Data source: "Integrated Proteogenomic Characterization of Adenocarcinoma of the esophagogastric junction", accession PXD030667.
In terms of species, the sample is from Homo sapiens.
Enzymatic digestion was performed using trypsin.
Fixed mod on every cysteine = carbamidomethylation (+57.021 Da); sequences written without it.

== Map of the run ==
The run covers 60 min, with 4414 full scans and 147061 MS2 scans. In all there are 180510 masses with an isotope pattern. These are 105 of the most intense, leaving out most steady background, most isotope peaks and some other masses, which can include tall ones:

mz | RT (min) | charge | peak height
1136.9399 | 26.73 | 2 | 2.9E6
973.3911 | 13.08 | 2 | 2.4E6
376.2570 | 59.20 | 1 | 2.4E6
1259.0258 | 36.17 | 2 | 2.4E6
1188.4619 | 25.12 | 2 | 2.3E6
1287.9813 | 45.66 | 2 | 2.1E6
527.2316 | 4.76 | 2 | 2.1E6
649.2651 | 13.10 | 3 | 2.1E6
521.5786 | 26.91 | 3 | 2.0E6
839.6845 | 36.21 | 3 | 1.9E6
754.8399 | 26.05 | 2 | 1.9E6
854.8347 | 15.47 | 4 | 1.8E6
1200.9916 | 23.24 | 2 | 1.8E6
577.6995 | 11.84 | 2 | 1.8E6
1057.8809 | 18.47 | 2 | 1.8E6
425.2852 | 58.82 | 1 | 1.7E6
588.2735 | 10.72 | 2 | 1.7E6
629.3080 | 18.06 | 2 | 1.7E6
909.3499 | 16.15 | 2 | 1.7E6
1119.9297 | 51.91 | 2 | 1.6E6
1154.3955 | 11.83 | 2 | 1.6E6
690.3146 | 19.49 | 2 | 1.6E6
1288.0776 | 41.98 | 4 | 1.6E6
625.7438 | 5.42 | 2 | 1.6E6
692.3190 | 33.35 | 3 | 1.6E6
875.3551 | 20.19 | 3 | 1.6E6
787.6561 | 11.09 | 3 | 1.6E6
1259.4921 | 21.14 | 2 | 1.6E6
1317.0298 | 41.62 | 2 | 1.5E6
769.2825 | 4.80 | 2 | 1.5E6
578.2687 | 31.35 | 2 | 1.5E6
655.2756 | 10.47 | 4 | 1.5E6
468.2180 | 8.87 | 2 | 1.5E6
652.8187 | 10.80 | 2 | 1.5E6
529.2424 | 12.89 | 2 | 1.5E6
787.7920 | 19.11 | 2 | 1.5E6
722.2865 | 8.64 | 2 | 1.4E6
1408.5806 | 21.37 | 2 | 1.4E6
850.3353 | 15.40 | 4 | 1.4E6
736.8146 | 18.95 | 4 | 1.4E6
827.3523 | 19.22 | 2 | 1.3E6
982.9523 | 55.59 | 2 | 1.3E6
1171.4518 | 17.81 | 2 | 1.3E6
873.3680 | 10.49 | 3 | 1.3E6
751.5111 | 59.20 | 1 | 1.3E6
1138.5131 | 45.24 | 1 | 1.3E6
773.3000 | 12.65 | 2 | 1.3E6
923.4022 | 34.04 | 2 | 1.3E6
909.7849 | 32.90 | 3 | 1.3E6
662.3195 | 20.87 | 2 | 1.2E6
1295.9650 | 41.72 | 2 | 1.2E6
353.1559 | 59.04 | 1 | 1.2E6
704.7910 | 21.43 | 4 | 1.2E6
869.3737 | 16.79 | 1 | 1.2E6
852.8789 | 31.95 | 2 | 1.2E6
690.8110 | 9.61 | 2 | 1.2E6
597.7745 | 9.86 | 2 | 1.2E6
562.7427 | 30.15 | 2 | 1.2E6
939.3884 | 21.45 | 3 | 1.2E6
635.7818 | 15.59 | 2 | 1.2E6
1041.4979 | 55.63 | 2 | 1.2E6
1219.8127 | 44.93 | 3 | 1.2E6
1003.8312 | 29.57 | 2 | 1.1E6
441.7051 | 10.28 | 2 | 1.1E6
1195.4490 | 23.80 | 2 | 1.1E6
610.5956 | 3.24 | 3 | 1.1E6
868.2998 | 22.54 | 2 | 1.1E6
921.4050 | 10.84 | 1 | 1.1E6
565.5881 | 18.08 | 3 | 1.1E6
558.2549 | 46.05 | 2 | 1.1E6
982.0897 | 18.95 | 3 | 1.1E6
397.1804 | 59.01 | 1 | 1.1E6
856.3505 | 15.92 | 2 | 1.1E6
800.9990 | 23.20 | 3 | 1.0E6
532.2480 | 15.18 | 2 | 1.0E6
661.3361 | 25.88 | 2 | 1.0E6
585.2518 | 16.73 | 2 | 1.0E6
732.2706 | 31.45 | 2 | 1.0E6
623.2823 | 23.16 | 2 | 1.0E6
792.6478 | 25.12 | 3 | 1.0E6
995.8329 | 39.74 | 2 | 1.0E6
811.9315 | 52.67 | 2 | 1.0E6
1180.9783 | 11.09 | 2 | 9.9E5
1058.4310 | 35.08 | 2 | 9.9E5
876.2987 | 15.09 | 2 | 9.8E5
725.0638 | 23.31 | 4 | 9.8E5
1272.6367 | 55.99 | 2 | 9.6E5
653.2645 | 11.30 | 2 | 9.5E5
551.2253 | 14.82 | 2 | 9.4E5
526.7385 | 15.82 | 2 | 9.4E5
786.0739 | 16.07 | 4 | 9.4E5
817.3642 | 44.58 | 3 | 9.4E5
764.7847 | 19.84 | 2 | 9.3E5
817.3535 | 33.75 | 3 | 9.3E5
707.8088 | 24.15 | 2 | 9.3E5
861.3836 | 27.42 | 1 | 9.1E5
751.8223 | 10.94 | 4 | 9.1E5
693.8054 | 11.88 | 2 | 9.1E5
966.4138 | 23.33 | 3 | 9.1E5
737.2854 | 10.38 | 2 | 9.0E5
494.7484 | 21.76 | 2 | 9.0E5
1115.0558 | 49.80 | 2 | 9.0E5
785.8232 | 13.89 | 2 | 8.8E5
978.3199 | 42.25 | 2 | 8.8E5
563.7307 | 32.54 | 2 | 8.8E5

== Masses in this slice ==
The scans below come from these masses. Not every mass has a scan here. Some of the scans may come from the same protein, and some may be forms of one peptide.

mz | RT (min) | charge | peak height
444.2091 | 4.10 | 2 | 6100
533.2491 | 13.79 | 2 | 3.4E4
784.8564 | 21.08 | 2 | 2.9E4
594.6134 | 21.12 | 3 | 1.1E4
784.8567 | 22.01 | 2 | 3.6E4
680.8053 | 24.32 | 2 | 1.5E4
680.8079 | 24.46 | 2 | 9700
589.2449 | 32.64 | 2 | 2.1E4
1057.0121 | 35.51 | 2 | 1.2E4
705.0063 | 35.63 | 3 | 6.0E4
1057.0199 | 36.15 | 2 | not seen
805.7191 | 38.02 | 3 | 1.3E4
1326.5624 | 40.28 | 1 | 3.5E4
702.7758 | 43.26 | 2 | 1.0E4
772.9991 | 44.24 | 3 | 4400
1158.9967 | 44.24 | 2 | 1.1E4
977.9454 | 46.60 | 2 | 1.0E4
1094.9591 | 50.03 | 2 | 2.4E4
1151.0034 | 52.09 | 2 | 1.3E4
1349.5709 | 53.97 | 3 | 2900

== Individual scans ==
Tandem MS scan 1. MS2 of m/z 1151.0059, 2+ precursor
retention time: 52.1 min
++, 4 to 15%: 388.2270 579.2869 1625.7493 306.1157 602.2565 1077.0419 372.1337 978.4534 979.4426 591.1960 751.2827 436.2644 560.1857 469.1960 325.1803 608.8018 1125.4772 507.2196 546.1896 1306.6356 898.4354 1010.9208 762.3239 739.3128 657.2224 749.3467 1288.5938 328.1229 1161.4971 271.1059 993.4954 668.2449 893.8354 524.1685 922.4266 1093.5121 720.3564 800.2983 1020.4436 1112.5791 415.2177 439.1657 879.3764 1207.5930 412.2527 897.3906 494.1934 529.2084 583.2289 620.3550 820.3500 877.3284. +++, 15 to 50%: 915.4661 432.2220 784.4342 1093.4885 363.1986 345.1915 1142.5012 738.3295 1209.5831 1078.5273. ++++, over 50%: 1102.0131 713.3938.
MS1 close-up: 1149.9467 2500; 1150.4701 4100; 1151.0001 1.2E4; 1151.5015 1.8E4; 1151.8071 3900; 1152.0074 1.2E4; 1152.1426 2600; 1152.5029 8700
Fragment assignments: b3-H2O = 345.1915, b3 = 363.1986, y3 = 388.2270, b4-H3PO4 = 432.2220, b5-H3PO4 = 579.2869, y6 = 713.3938, b6-H3PO4 = 739.3128, y7 = 784.4342, b8-H3PO4 = 897.3906, y8-NH3 = 898.4354, y8 = 915.4661, y9 = 1078.5273, p-H3PO4²⁺ = 1102.0131, b10-H3PO4 = 1125.4772, p-NH3²⁺ = 1142.5012, y10 = 1207.5930, y11 = 1306.6356
Peptide: KAYS[+79.9663]FCGTVEYMAPEVVNR - 70%; else KAYSFCGT[+79.9663]VEYMAPEVVNR - 25%
Too few site-determining ions to place the modification firmly.

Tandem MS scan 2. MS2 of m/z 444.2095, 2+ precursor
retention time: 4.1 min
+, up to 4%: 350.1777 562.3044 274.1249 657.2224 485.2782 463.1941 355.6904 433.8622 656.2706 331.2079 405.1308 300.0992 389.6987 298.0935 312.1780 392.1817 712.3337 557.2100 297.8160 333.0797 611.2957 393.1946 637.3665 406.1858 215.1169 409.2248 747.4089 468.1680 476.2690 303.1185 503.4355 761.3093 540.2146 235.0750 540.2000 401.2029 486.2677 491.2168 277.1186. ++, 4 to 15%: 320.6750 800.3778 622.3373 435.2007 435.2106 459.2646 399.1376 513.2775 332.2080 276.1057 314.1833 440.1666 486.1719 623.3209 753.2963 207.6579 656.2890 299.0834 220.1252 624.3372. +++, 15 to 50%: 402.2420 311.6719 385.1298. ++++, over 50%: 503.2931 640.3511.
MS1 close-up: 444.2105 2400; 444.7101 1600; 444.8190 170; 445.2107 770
Fragment assignments: y2-NH3 = 215.1169, internal-CH = 298.0935, y6-H2O²⁺ = 311.6719, y3-NH3 = 314.1833, y6²⁺ = 320.6750, y3 = 331.2079, b3 = 385.1298, y7-NH3²⁺ = 392.1817, y4 = 402.2420, p-H2O²⁺ = 435.2106, b4-H2O = 468.1680, y5-H2O = 485.2782, b4 = 486.1719, y5-NH3 = 486.2677, y5 = 503.2931, b5 = 557.2100, y6-H2O = 622.3373, y6-NH3 = 623.3209, y6 = 640.3511, b6 = 656.2890, y7 = 800.3778
Peptide: SCHTAVGR - 90%

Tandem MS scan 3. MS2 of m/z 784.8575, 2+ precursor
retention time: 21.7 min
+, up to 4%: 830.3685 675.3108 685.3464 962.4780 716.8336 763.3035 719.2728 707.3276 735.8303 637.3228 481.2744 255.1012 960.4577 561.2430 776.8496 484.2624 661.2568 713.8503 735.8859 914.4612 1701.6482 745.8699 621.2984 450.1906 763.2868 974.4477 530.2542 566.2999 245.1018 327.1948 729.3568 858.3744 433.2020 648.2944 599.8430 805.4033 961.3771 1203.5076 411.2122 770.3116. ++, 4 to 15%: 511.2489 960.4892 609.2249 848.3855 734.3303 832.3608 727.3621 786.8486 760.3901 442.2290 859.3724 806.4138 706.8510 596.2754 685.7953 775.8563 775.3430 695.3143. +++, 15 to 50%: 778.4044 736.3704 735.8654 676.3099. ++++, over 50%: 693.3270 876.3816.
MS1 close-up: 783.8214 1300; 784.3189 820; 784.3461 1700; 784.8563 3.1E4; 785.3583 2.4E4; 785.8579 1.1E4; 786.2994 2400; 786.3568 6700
Fragment assignments: b3 = 327.1948, b4 = 442.2290, b5-H3PO4 = 511.2489, y6 = 596.2754, b5 = 609.2249, y7-H2O = 675.3108, y7-NH3 = 676.3099, y14-H3PO4²⁺ = 685.3464, y13²⁺ = 685.7953, y7 = 693.3270, b14²⁺ = 707.3276, y14²⁺ = 734.3303, p-H3PO4²⁺ = 735.8654, p-H3PO4²⁺ iso1 = 736.3704, b7 = 763.3035, p-H2O²⁺ = 775.8563, b8-H3PO4 = 778.4044, y8 = 806.4138, a8 = 848.3855, b8-H2O = 858.3744, b8 = 876.3816, y10 = 960.4892
Peptide: TPKDS[+79.9663]PGIPPSANAH - 90%

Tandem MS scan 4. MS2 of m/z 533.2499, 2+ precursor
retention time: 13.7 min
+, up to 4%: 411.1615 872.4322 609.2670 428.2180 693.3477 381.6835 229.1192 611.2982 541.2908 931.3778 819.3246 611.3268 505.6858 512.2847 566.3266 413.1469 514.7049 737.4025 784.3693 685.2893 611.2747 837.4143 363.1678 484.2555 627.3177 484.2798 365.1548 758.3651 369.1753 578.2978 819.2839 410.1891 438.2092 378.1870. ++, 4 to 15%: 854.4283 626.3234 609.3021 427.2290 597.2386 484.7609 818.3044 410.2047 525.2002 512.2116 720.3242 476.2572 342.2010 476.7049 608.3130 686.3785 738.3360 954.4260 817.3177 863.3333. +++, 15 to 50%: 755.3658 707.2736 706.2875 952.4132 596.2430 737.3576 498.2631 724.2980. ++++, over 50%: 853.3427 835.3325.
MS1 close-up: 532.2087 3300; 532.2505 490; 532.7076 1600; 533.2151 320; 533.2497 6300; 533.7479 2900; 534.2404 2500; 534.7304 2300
Fragment assignments: internal-VE = 229.1192, b3 = 342.2010, y7-H3PO4²⁺ = 378.1870, y3 = 411.1615, y4-H3PO4 = 427.2290, y8²⁺ = 476.7049, p-H3PO4²⁺ = 484.2555, y5-H3PO4 = 498.2631, y4 = 525.2002, b5 = 541.2908, y5 = 596.2430, y6-H3PO4 = 626.3234, y6-H2O = 706.2875, y6-NH3 = 707.2736, y6 = 724.2980, y7-H3PO4 = 755.3658, y7-H2O = 835.3325, y7 = 853.3427, y8-H3PO4 = 854.4283, y8 = 952.4132
Peptide: LVEQANS[+79.9663]PK - 99%

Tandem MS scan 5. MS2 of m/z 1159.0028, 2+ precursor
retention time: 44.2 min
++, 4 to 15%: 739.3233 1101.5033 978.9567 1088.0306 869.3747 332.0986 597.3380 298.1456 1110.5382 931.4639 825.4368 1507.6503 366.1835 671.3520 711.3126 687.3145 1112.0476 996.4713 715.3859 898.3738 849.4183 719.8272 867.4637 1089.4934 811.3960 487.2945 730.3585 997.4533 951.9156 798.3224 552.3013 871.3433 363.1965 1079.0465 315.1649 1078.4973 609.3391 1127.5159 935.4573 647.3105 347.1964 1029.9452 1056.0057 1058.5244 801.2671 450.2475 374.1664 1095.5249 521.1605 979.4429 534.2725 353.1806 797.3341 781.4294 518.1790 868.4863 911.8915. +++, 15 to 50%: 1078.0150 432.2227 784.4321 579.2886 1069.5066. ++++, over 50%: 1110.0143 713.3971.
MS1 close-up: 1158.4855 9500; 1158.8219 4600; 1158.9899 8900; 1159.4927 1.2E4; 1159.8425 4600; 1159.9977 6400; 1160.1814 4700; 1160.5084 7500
Fragment assignments: b3 = 363.1965, b4-H3PO4 = 432.2227, y4 = 487.2945, b5-H3PO4 = 579.2886, y6 = 713.3971, b6-H3PO4 = 739.3233, y7 = 784.4321, y8-CH4SO = 867.4637, y8 = 931.4639, b9-H3PO4 = 996.4713, p-H3PO4²⁺ = 1110.0143
Peptide: KAYS[+79.9663]FCGTVEYM[+15.9949]APEVVNR - 85%; else KAYSFCGT[+79.9663]VEYM[+15.9949]APEVVNR - 5%; else KAYSFCGTVEY[+79.9663]M[+15.9949]APEVVNR - 5%
Too few site-determining ions to place the modification firmly.

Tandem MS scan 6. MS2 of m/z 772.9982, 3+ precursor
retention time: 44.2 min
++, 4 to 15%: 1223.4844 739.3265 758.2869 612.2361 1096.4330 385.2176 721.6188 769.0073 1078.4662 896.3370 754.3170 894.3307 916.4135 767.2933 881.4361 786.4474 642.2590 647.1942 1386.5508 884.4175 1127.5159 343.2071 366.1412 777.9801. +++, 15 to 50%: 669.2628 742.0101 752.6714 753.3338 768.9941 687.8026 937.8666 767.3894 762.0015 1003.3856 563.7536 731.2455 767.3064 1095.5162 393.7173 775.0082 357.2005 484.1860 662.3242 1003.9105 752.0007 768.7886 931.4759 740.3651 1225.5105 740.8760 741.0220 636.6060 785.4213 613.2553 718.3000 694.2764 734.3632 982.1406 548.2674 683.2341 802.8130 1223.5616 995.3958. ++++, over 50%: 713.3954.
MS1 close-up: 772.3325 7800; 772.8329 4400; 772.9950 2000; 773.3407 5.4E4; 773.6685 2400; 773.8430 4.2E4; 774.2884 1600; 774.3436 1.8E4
Fragment assignments: y6²⁺ = 357.2005, b10²⁺ = 612.2361, y6 = 713.3954, b12-H2O²⁺ = 758.2869, b12²⁺ = 767.2933, b13²⁺ = 802.8130, b7 = 894.3307, y8 = 931.4759, b10 = 1223.4844, y10 = 1223.5616, b11 = 1386.5508
Peptide: KAY[+79.9663]SFCGTVEYM[+15.9949]APEVVNR - 55%; else KAYS[+79.9663]FCGTVEYM[+15.9949]APEVVNR - 30%
Too few site-determining ions to place the modification firmly.

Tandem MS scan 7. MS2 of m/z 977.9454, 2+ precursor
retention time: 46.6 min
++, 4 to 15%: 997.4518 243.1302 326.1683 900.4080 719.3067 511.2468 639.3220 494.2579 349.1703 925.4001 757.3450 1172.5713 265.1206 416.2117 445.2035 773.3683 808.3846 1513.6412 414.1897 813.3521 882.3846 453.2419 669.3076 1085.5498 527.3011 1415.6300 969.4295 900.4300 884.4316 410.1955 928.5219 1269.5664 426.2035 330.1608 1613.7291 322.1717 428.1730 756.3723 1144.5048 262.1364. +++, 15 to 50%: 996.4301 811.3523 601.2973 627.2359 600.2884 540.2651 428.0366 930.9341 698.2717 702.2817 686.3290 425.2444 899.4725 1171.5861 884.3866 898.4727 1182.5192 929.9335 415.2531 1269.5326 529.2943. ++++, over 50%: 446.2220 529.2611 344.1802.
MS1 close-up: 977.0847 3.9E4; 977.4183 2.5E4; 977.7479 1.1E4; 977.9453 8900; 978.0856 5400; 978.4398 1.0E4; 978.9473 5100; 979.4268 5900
Fragment assignments: b2 = 243.1302, y2 = 262.1364, b3-H2O = 326.1683, b3 = 344.1802, y3 = 349.1703, b4-H2O = 425.2444, y4 = 446.2220, y5-H3PO4 = 529.2611, b5-NH3 = 540.2651, y6-H3PO4 = 600.2884, y5 = 627.2359, b6-NH3 = 669.3076, b6 = 686.3290, y6 = 698.2717, b7 = 773.3683, y7 = 811.3523, y8 = 882.3846, y9-H3PO4 = 898.4727, p-NH3²⁺ = 969.4295, y9 = 996.4301, b10 = 1144.5048, y11-H3PO4 = 1171.5861, y10 = 1182.5192, y11 = 1269.5664
Peptide: IETVNESWNALAT[+79.9663]PSDK - 98%

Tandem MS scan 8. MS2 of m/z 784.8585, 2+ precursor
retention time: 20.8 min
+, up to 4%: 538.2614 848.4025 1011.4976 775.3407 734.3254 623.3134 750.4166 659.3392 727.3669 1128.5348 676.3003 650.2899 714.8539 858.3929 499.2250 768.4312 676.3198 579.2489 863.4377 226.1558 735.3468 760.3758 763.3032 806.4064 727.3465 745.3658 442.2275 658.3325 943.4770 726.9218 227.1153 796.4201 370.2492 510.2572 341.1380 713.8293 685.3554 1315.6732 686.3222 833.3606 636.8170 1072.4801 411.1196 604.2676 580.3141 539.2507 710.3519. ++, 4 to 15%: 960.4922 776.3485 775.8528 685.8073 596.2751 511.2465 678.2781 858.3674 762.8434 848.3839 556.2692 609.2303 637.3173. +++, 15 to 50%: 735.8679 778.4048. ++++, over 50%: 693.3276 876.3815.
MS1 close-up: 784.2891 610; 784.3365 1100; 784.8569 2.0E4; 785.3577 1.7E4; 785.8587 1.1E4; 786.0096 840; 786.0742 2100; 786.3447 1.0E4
The same precursor as scan 3. The peaks in common include scan 3's b7, b8, y6, y7, y8, y10, y13²⁺ and y14²⁺.
Fragment assignments: internal-PK = 226.1558, y2 = 227.1153, b4 = 442.2275, y5 = 499.2250, b5-H3PO4 = 511.2465, internal-PPSANA = 538.2614, y6-NH3 = 579.2489, y6 = 596.2751, b5 = 609.2303, y13-H3PO4²⁺ = 636.8170, b14-H3PO4²⁺ = 658.3325, y7-NH3 = 676.3003, y14-H3PO4²⁺ = 685.3554, y13²⁺ = 685.8073, y7 = 693.3276, y14²⁺ = 734.3254, p-H3PO4²⁺ = 735.8679, b7 = 763.3032, p-H2O²⁺ = 775.8528, p-NH3²⁺ = 776.3485, b8-H3PO4 = 778.4048, y8 = 806.4064, a8 = 848.3839, b8-H2O = 858.3674, y9 = 863.4377, b8 = 876.3815, y10-NH3 = 943.4770, y10 = 960.4922, b14-H3PO4 = 1315.6732
Peptide: TPKDS[+79.9663]PGIPPSANAH - 99%

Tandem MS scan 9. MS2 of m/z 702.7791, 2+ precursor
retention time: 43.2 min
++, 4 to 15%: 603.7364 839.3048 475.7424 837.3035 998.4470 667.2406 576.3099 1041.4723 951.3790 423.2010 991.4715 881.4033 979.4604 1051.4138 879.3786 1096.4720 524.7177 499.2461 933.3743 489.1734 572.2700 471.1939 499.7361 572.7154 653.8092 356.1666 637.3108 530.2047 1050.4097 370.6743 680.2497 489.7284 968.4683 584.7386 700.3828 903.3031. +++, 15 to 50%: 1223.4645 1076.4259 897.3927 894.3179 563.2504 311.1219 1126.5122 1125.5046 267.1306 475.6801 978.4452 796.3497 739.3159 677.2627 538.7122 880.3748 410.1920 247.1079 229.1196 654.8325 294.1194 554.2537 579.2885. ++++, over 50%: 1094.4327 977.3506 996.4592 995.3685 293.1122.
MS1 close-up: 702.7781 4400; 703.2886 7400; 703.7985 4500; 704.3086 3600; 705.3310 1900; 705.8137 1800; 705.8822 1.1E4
Fragment assignments: internal-VE = 229.1196, y2-H2O = 293.1122, y2 = 311.1219, y3 = 410.1920, b8-H2O²⁺ = 489.1734, b4 = 530.2047, b9-H2O²⁺ = 538.7122, b10-H3PO4²⁺ = 563.2504, b5-H3PO4 = 579.2885, b10-NH3²⁺ = 603.7364, b5 = 677.2627, b6-H3PO4 = 739.3159, b7-H3PO4 = 796.3497, b6 = 837.3035, b7 = 894.3179, b8-H3PO4 = 897.3927, b8-H2O = 977.3506, b8 = 995.3685, b9-H3PO4 = 996.4592, b9-H2O = 1076.4259, b9 = 1094.4327, b10-H3PO4 = 1125.5046, b10-H3PO4 iso1 = 1126.5122, b10 = 1223.4645
Peptide: KAYS[+79.9663]FCGTVEY - 99%

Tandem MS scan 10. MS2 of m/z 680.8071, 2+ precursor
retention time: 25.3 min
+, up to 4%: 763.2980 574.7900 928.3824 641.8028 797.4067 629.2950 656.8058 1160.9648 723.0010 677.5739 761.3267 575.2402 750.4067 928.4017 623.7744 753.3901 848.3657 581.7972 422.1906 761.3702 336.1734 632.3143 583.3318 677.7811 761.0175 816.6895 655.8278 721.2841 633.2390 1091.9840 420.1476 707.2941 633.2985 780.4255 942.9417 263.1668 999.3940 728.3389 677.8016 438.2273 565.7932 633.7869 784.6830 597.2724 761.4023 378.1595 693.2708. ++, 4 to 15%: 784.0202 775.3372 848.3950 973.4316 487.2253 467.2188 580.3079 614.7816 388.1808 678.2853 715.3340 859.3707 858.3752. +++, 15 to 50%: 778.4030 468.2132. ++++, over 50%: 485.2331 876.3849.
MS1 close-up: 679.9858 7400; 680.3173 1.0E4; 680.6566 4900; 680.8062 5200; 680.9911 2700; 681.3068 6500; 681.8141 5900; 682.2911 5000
Against scan 3, the neutral mass is about 208.10 Da lighter. The peaks in common include scan 3's b7 and b8. Shifted by that mass: scan 3's y6 to 388.1808 (y4 here), y7 to 485.2331 (y5 here).
Fragment assignments: y4 = 388.1808, y5-H2O = 467.2188, y5 = 485.2331, b9²⁺ = 487.2253, b12-H3PO4²⁺ = 565.7932, y6-H2O = 580.3079, b12²⁺ = 614.7816, b7 = 763.2980, b8-H3PO4 = 778.4030, b8-H2O = 858.3752, b8-H2O iso1 = 859.3707, b8 = 876.3849, b9 = 973.4316
Peptide: TPKDS[+79.9663]PGIPPSAN - 70%; else T[+79.9663]PKDSPGIPPSAN - 10%
Too few site-determining ions to place the modification firmly.

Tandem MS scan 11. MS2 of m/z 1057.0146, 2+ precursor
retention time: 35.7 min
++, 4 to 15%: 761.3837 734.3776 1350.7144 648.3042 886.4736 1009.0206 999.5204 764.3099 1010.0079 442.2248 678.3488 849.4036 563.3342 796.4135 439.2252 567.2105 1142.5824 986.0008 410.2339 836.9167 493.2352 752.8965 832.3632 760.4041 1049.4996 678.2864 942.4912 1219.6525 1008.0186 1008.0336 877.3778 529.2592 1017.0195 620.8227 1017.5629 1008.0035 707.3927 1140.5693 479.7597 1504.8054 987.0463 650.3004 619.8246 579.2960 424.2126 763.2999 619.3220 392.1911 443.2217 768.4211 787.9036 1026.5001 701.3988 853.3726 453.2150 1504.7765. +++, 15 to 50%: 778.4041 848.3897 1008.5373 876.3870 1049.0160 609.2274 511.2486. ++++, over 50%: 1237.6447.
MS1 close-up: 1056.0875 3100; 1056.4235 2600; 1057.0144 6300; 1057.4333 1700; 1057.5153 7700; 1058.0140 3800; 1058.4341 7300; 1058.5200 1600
Compared with scan 8, the neutral mass is about 544.31 Da heavier. Recurring here: scan 8's b4, b5, b7 and b8. Shifted by that mass: scan 8's y6 to 1140.5693 (y10 here), y7 to 1237.6447 (y11 here), y8 to 1350.7144 (y12 here), y10 to 1504.8054 (y14 here).
Fragment assignments: b4-H2O = 424.2126, b4 = 442.2248, b5-H3PO4 = 511.2486, y4 = 563.3342, b5 = 609.2274, y11²⁺ = 619.3220, y11²⁺ iso1 = 619.8246, y14²⁺ = 752.8965, b7 = 763.2999, b8-H3PO4 = 778.4041, a8 = 848.3897, b8 = 876.3870, p-H3PO4²⁺ = 1008.0336, y9-NH3 = 1026.5001, y10 = 1140.5693, y11-H2O = 1219.6525, y11 = 1237.6447, y12 = 1350.7144, y14 = 1504.8054
Peptide: TPKDS[+79.9663]PGIPPSANAHQLFR - 80%; else T[+79.9663]PKDSPGIPPSANAHQLFR - 10%
Too few site-determining ions to place the modification firmly.

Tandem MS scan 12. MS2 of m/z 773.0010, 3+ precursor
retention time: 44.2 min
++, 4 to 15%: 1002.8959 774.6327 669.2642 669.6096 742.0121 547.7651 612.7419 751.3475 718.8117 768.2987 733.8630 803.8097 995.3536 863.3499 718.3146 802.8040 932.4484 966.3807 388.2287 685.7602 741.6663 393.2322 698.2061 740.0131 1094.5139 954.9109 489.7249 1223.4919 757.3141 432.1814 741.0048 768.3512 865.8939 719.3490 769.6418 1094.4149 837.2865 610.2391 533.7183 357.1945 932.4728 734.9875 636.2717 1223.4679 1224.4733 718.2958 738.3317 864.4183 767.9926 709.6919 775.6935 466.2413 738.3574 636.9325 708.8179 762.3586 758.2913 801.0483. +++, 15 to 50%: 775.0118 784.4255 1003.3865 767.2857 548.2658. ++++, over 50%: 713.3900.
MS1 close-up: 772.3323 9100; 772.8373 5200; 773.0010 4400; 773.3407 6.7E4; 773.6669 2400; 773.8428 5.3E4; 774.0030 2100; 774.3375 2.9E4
Compared with scan 9, this peptide measures about 912.44 Da heavier. The peaks in common include that scan's b6, b8, b9 and b10.
Fragment assignments: y6²⁺ = 357.1945, y3 = 388.2287, y8²⁺ = 466.2413, y9²⁺ = 547.7651, y6 = 713.3900, b12-H2O²⁺ = 758.2913, b12²⁺ = 767.2857, y7 = 784.4255, b13²⁺ = 802.8040, b6 = 837.2865, b8 = 995.3536, b9 = 1094.4149, y9 = 1094.5139, b10 = 1223.4919
Peptide: KAY[+79.9663]SFCGTVEYM[+15.9949]APEVVNR - 65%; else KAYS[+79.9663]FCGTVEYM[+15.9949]APEVVNR - 20%
Too few site-determining ions to place the modification firmly.

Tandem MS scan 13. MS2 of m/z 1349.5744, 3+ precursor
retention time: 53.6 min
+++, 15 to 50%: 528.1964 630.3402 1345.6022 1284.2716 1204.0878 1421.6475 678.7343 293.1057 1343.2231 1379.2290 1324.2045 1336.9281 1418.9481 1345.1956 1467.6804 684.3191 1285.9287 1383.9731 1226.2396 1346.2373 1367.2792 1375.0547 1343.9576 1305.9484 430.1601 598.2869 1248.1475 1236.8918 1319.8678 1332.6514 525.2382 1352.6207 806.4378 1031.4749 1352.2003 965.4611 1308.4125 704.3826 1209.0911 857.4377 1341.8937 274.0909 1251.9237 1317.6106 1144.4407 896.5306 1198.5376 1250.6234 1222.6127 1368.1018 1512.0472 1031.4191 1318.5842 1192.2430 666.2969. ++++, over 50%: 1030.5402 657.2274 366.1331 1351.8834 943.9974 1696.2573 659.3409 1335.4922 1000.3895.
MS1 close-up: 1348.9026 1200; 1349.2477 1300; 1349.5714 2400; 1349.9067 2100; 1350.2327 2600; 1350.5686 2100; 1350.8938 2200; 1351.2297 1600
Fragment assignments: y6 = 704.3826, y17²⁺ = 965.4611, y9 = 1030.5402, p-NH3³⁺ = 1343.2231, y23²⁺ = 1345.6022
Peptide: MAVES[+79.9663]PSDSAENGQQIM[+15.9949]DEPMGEEEINPQTEEVSIK isolated at M+2 - 25%; else MAVES[+79.9663]PSDSAEN[+0.9840]GQQIM[+15.9949]DEPMGEEEINPQTEEVSIK isolated at M+1 - 20%; else MAVESPS[+79.9663]DSAENGQQIM[+15.9949]DEPMGEEEINPQTEEVSIK isolated at M+2 - 5%

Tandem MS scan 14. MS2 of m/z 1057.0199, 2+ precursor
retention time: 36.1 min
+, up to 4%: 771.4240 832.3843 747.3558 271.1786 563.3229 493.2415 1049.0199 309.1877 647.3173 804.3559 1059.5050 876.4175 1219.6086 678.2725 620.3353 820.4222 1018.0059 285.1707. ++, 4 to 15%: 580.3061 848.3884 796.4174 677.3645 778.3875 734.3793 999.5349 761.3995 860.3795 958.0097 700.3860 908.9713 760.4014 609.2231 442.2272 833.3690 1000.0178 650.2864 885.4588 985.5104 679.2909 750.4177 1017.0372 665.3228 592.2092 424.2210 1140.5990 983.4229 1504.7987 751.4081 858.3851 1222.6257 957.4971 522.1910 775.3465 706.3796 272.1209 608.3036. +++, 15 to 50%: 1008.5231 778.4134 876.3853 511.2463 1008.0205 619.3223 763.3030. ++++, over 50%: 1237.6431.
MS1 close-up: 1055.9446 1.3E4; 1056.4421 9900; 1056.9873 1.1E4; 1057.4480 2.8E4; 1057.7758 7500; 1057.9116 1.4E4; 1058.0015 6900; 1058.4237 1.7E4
Relative to scan 8, the neutral mass is about 544.32 Da heavier. Recurring here: scan 8's b4, b5, b7 and b8. Shifted by that mass: scan 8's y2 to 771.4240 (y6 here), y6 to 1140.5990 (y10 here), y7 to 1237.6431 (y11 here), y10 to 1504.7987 (y14 here).
Fragment assignments: b3-H2O = 309.1877, b4-H2O = 424.2210, b4 = 442.2272, b5-H3PO4 = 511.2463, y4 = 563.3229, b5-NH3 = 592.2092, b6-H3PO4 = 608.3036, b5 = 609.2231, y11²⁺ = 619.3223, b7-H3PO4 = 665.3228, y5 = 700.3860, b7 = 763.3030, y6 = 771.4240, b8-H3PO4 = 778.4134, a8 = 848.3884, b8-H2O = 858.3851, b8 = 876.3853, y7 = 885.4588, y17-H3PO4²⁺ = 908.9713, y18-H3PO4²⁺ = 957.4971, p-H3PO4²⁺ = 1008.0205, p-H3PO4²⁺ iso1 = 1008.5231, y10 = 1140.5990, y11 = 1237.6431, y14 = 1504.7987
Peptide: TPKDS[+79.9663]PGIPPSANAHQLFR - 85%; else T[+79.9663]PKDSPGIPPSANAHQLFR - 10%
Too few site-determining ions to place the modification firmly.

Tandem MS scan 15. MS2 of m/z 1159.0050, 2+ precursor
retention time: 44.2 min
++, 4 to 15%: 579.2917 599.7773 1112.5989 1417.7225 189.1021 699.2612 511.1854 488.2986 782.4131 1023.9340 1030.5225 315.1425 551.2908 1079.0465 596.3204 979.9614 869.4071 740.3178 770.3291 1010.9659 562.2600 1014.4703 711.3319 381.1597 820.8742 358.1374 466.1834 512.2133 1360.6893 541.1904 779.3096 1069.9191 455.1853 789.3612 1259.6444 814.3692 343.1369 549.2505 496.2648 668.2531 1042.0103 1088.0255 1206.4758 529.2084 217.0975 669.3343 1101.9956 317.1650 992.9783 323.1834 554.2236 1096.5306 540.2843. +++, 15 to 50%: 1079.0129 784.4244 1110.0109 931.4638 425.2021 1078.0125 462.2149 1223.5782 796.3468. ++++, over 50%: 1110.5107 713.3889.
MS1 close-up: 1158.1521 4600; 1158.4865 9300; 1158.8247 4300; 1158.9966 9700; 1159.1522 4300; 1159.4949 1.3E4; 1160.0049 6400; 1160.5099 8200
Same precursor as scan 5 and at about the same time. Shared peaks include scan 5's y6, y7 and y8.
Fragment assignments: internal-EYM[+15.9949]A = 511.1854, b5-H3PO4 = 579.2917, y6 = 713.3889, y7 = 784.4244, b7-H3PO4 = 796.3468, y14²⁺ = 820.8742, y8 = 931.4638, y9-CH4SO = 1030.5225, p-H3PO4²⁺ = 1110.0109, b10-NH3 = 1206.4758, y10 = 1223.5782
Peptide: KAYS[+79.9663]FCGTVEYM[+15.9949]APEVVNR - 80%; else KAYSFCGT[+79.9663]VEYM[+15.9949]APEVVNR - 10%
Too few site-determining ions to place the modification firmly.

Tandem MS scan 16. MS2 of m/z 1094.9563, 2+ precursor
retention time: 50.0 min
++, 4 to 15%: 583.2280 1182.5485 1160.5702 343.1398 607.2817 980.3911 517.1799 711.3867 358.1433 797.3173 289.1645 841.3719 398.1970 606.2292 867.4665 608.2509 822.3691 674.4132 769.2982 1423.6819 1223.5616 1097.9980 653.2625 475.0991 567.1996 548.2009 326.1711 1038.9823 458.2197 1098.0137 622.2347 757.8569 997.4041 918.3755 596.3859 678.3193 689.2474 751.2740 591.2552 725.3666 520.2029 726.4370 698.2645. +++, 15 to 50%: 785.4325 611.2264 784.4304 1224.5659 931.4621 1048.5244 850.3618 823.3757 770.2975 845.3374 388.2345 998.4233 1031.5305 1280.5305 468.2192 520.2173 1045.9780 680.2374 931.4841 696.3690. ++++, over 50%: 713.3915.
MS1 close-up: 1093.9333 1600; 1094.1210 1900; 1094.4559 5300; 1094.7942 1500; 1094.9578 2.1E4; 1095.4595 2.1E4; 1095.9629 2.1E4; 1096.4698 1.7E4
Compared with scan 5, the neutral mass is about 128.09 Da lighter. Recurring here: scan 5's y6, y7 and y8.
Fragment assignments: y2 = 289.1645, internal-PEV = 326.1711, y3 = 388.2345, b5-H3PO4 = 611.2264, y6-NH3 = 696.3690, y6 = 713.3915, b7-H3PO4 = 769.2982, y7 = 784.4304, y8-CH4SO = 867.4665, y8 = 931.4621, b9-H3PO4 = 997.4041, p-H3PO4²⁺ = 1045.9780, y10 = 1223.5616, y12 = 1423.6819
Peptide: AYS[+79.9663]FCGTVEYM[+15.9949]APEVVNR - 95%

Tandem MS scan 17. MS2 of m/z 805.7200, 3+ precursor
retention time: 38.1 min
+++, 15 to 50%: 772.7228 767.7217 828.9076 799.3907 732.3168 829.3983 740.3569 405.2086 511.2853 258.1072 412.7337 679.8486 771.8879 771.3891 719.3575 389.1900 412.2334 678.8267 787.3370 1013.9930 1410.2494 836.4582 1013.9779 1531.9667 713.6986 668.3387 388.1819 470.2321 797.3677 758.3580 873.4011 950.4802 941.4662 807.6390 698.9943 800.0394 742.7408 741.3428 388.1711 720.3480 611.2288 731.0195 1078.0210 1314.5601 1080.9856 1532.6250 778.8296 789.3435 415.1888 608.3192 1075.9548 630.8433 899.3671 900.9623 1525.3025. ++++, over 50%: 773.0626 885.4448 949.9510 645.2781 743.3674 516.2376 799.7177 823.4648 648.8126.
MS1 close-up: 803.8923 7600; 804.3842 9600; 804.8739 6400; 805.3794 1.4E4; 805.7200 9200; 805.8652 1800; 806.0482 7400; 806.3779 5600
Fragment assignments: -
Peptide: no confident match

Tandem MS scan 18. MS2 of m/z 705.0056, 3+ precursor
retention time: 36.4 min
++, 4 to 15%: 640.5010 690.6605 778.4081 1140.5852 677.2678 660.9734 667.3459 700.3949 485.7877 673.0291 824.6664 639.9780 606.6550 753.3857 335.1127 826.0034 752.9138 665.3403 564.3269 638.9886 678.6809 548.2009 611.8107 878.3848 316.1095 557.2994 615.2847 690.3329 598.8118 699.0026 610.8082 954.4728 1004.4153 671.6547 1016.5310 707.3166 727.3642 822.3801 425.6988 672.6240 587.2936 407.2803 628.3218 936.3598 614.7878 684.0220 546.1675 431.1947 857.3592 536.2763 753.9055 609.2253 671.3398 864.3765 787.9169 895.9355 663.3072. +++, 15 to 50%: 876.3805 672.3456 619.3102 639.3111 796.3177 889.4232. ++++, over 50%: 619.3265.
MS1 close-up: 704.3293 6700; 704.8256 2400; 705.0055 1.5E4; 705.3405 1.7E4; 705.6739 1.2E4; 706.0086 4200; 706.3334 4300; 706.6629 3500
Fragment assignments: b5 = 609.2253, y11-NH3²⁺ = 610.8082, b12²⁺ = 614.7878, b12²⁺ iso1 = 615.2847, y11²⁺ = 619.3265, y12-NH3²⁺ = 667.3459, p-H3PO4³⁺ = 672.3456, p-H2O³⁺ = 699.0026, y5 = 700.3949, b14²⁺ = 707.3166, y14²⁺ = 752.9138, b8-H3PO4 = 778.4081, b8 = 876.3805, y10 = 1140.5852
Peptide: TPKDS[+79.9663]PGIPPSANAHQLFR - 45%; else T[+79.9663]PKDSPGIPPSANAHQLFR - 40%
Too few site-determining ions to place the modification firmly.

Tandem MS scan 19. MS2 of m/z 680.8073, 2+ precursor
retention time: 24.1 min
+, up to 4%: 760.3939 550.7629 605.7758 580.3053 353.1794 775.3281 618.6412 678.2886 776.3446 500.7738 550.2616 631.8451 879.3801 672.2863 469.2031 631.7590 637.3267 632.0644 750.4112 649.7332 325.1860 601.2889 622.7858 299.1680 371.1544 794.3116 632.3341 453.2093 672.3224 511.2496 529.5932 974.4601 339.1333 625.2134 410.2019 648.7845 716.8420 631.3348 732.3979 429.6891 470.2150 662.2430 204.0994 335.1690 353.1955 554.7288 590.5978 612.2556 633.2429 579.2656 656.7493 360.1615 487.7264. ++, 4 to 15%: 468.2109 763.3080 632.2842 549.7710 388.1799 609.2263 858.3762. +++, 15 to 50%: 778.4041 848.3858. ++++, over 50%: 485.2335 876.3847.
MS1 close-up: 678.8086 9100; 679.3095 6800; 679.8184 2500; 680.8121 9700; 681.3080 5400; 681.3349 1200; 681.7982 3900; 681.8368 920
Against scan 3, the neutral mass is about 208.10 Da lighter. The peaks in common include scan 3's b5, b7 and b8. Moved by the same mass: scan 3's y6 to 388.1799 (y4 here), y7 to 485.2335 (y5 here).
Fragment assignments: y2 = 204.0994, internal-PPSA = 353.1794, y4-NH3 = 371.1544, y4 = 388.1799, b8-H2O²⁺ = 429.6891, y5-NH3 = 468.2109, y5 = 485.2335, b5-H3PO4 = 511.2496, b11²⁺ = 579.2656, y6-H2O = 580.3053, b12-H2O²⁺ = 605.7758, b5 = 609.2263, y7-H2O = 637.3267, p-NH3²⁺ = 672.2863, b7 = 763.3080, b8-H3PO4 = 778.4041, a8 = 848.3858, b8-H2O = 858.3762, b8 = 876.3847
Peptide: TPKDS[+79.9663]PGIPPSAN - 80%; else T[+79.9663]PKDSPGIPPSAN - 10%
Too few site-determining ions to place the modification firmly.

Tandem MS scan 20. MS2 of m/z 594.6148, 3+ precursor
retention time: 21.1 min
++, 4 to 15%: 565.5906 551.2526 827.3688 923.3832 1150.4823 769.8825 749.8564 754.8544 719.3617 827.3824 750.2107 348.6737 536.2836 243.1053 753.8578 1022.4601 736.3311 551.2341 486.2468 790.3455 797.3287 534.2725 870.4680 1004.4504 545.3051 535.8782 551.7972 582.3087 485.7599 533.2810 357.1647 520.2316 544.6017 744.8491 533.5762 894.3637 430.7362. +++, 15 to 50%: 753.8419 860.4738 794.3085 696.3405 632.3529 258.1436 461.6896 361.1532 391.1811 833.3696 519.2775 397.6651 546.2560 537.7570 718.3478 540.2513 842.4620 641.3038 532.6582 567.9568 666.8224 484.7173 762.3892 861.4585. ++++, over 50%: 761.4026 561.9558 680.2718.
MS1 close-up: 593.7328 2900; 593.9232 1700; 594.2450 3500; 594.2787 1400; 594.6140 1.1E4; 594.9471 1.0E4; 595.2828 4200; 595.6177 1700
Fragment assignments: -
Peptide: none found

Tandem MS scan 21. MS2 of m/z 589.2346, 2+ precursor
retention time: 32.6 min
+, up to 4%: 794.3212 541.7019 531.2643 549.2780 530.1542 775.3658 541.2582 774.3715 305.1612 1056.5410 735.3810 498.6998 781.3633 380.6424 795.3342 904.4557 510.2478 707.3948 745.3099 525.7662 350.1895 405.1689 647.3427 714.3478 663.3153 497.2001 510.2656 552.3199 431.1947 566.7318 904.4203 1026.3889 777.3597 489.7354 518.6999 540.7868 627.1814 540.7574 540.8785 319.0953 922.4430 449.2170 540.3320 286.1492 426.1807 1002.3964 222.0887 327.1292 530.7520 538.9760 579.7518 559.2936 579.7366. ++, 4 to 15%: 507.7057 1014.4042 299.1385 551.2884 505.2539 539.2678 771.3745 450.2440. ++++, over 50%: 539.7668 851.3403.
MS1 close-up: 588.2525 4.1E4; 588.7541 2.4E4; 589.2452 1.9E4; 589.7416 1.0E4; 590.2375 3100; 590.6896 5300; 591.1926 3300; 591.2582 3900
Fragment assignments: a2 = 299.1385, y2-NH3 = 305.1612, b2 = 327.1292, y4 = 450.2440, y8-H2O²⁺ = 498.6998, y8²⁺ = 507.7057, y5 = 551.2884, b4 = 627.1814, y6 = 794.3212, y7 = 851.3403, y8 = 1014.4042
Peptide: YYGY[+79.9663]TGAFR - 99%

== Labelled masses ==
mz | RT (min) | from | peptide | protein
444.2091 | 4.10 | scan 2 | SCHTAVGR | TF
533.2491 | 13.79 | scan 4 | LVEQANS[+79.9663]PK | SLU7
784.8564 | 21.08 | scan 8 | TPKDS[+79.9663]PGIPPSANAH | RPS6KA3
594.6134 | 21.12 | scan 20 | unlabelled | -
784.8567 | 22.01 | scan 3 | TPKDS[+79.9663]PGIPPSANAH | RPS6KA3
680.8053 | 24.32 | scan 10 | TPKDS[+79.9663]PGIPPSAN (uncertain) | RPS6KA3, if the peptide is right
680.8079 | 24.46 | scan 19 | TPKDS[+79.9663]PGIPPSAN (site uncertain) | RPS6KA3
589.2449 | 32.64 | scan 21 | YYGY[+79.9663]TGAFR | TF (or a close relative)
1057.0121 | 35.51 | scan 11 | TPKDS[+79.9663]PGIPPSANAHQLFR (site uncertain) | RPS6KA3
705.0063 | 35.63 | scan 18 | TPKDS[+79.9663]PGIPPSANAHQLFR (site uncertain) | RPS6KA3
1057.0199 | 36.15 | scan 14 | TPKDS[+79.9663]PGIPPSANAHQLFR (site uncertain) | RPS6KA3
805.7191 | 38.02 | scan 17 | unlabelled | -
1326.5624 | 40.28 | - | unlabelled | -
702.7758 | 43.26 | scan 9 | KAYS[+79.9663]FCGTVEY | RPS6KA3 (or a close relative)
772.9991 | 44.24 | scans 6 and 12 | KAY[+79.9663]SFCGTVEYM[+15.9949]APEVVNR (site uncertain) | RPS6KA3 (or a close relative)
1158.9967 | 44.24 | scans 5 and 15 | KAYS[+79.9663]FCGTVEYM[+15.9949]APEVVNR (site uncertain) | RPS6KA3 (or a close relative)
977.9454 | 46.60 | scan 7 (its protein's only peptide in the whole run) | IETVNESWNALAT[+79.9663]PSDK | ACO1 (rests on one peptide)
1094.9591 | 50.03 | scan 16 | AYS[+79.9663]FCGTVEYM[+15.9949]APEVVNR | RPS6KA3 (or a close relative)
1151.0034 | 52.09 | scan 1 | KAYS[+79.9663]FCGTVEYMAPEVVNR (site uncertain) | RPS6KA3 (or a close relative)
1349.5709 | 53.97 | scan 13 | MAVES[+79.9663]PSDSAENGQQIM[+15.9949]DEPMGEEEINPQTEEVSIK isolated at M+2 (only a guess) | RPS6KA3, if the peptide is right

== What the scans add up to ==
- Scans 1, 3, 5, 6, 8, 9, 11, 12, 14, 15, 16, 18 and 19: 6 peptides of Ribosomal protein S6 kinase alpha-3 (RPS6KA3, P51812). These scans cover residues 224-242 and 365-383 of its 740 residues. 3 of the peptides could also come from a close relative. Scans 10 and 13 may belong here too.
- Scans 2 and 21: 2 peptides of Serotransferrin (TF, P02787). These scans cover residues 468-475 and 533-541 of its 698 residues. 1 of the peptides could also come from a close relative.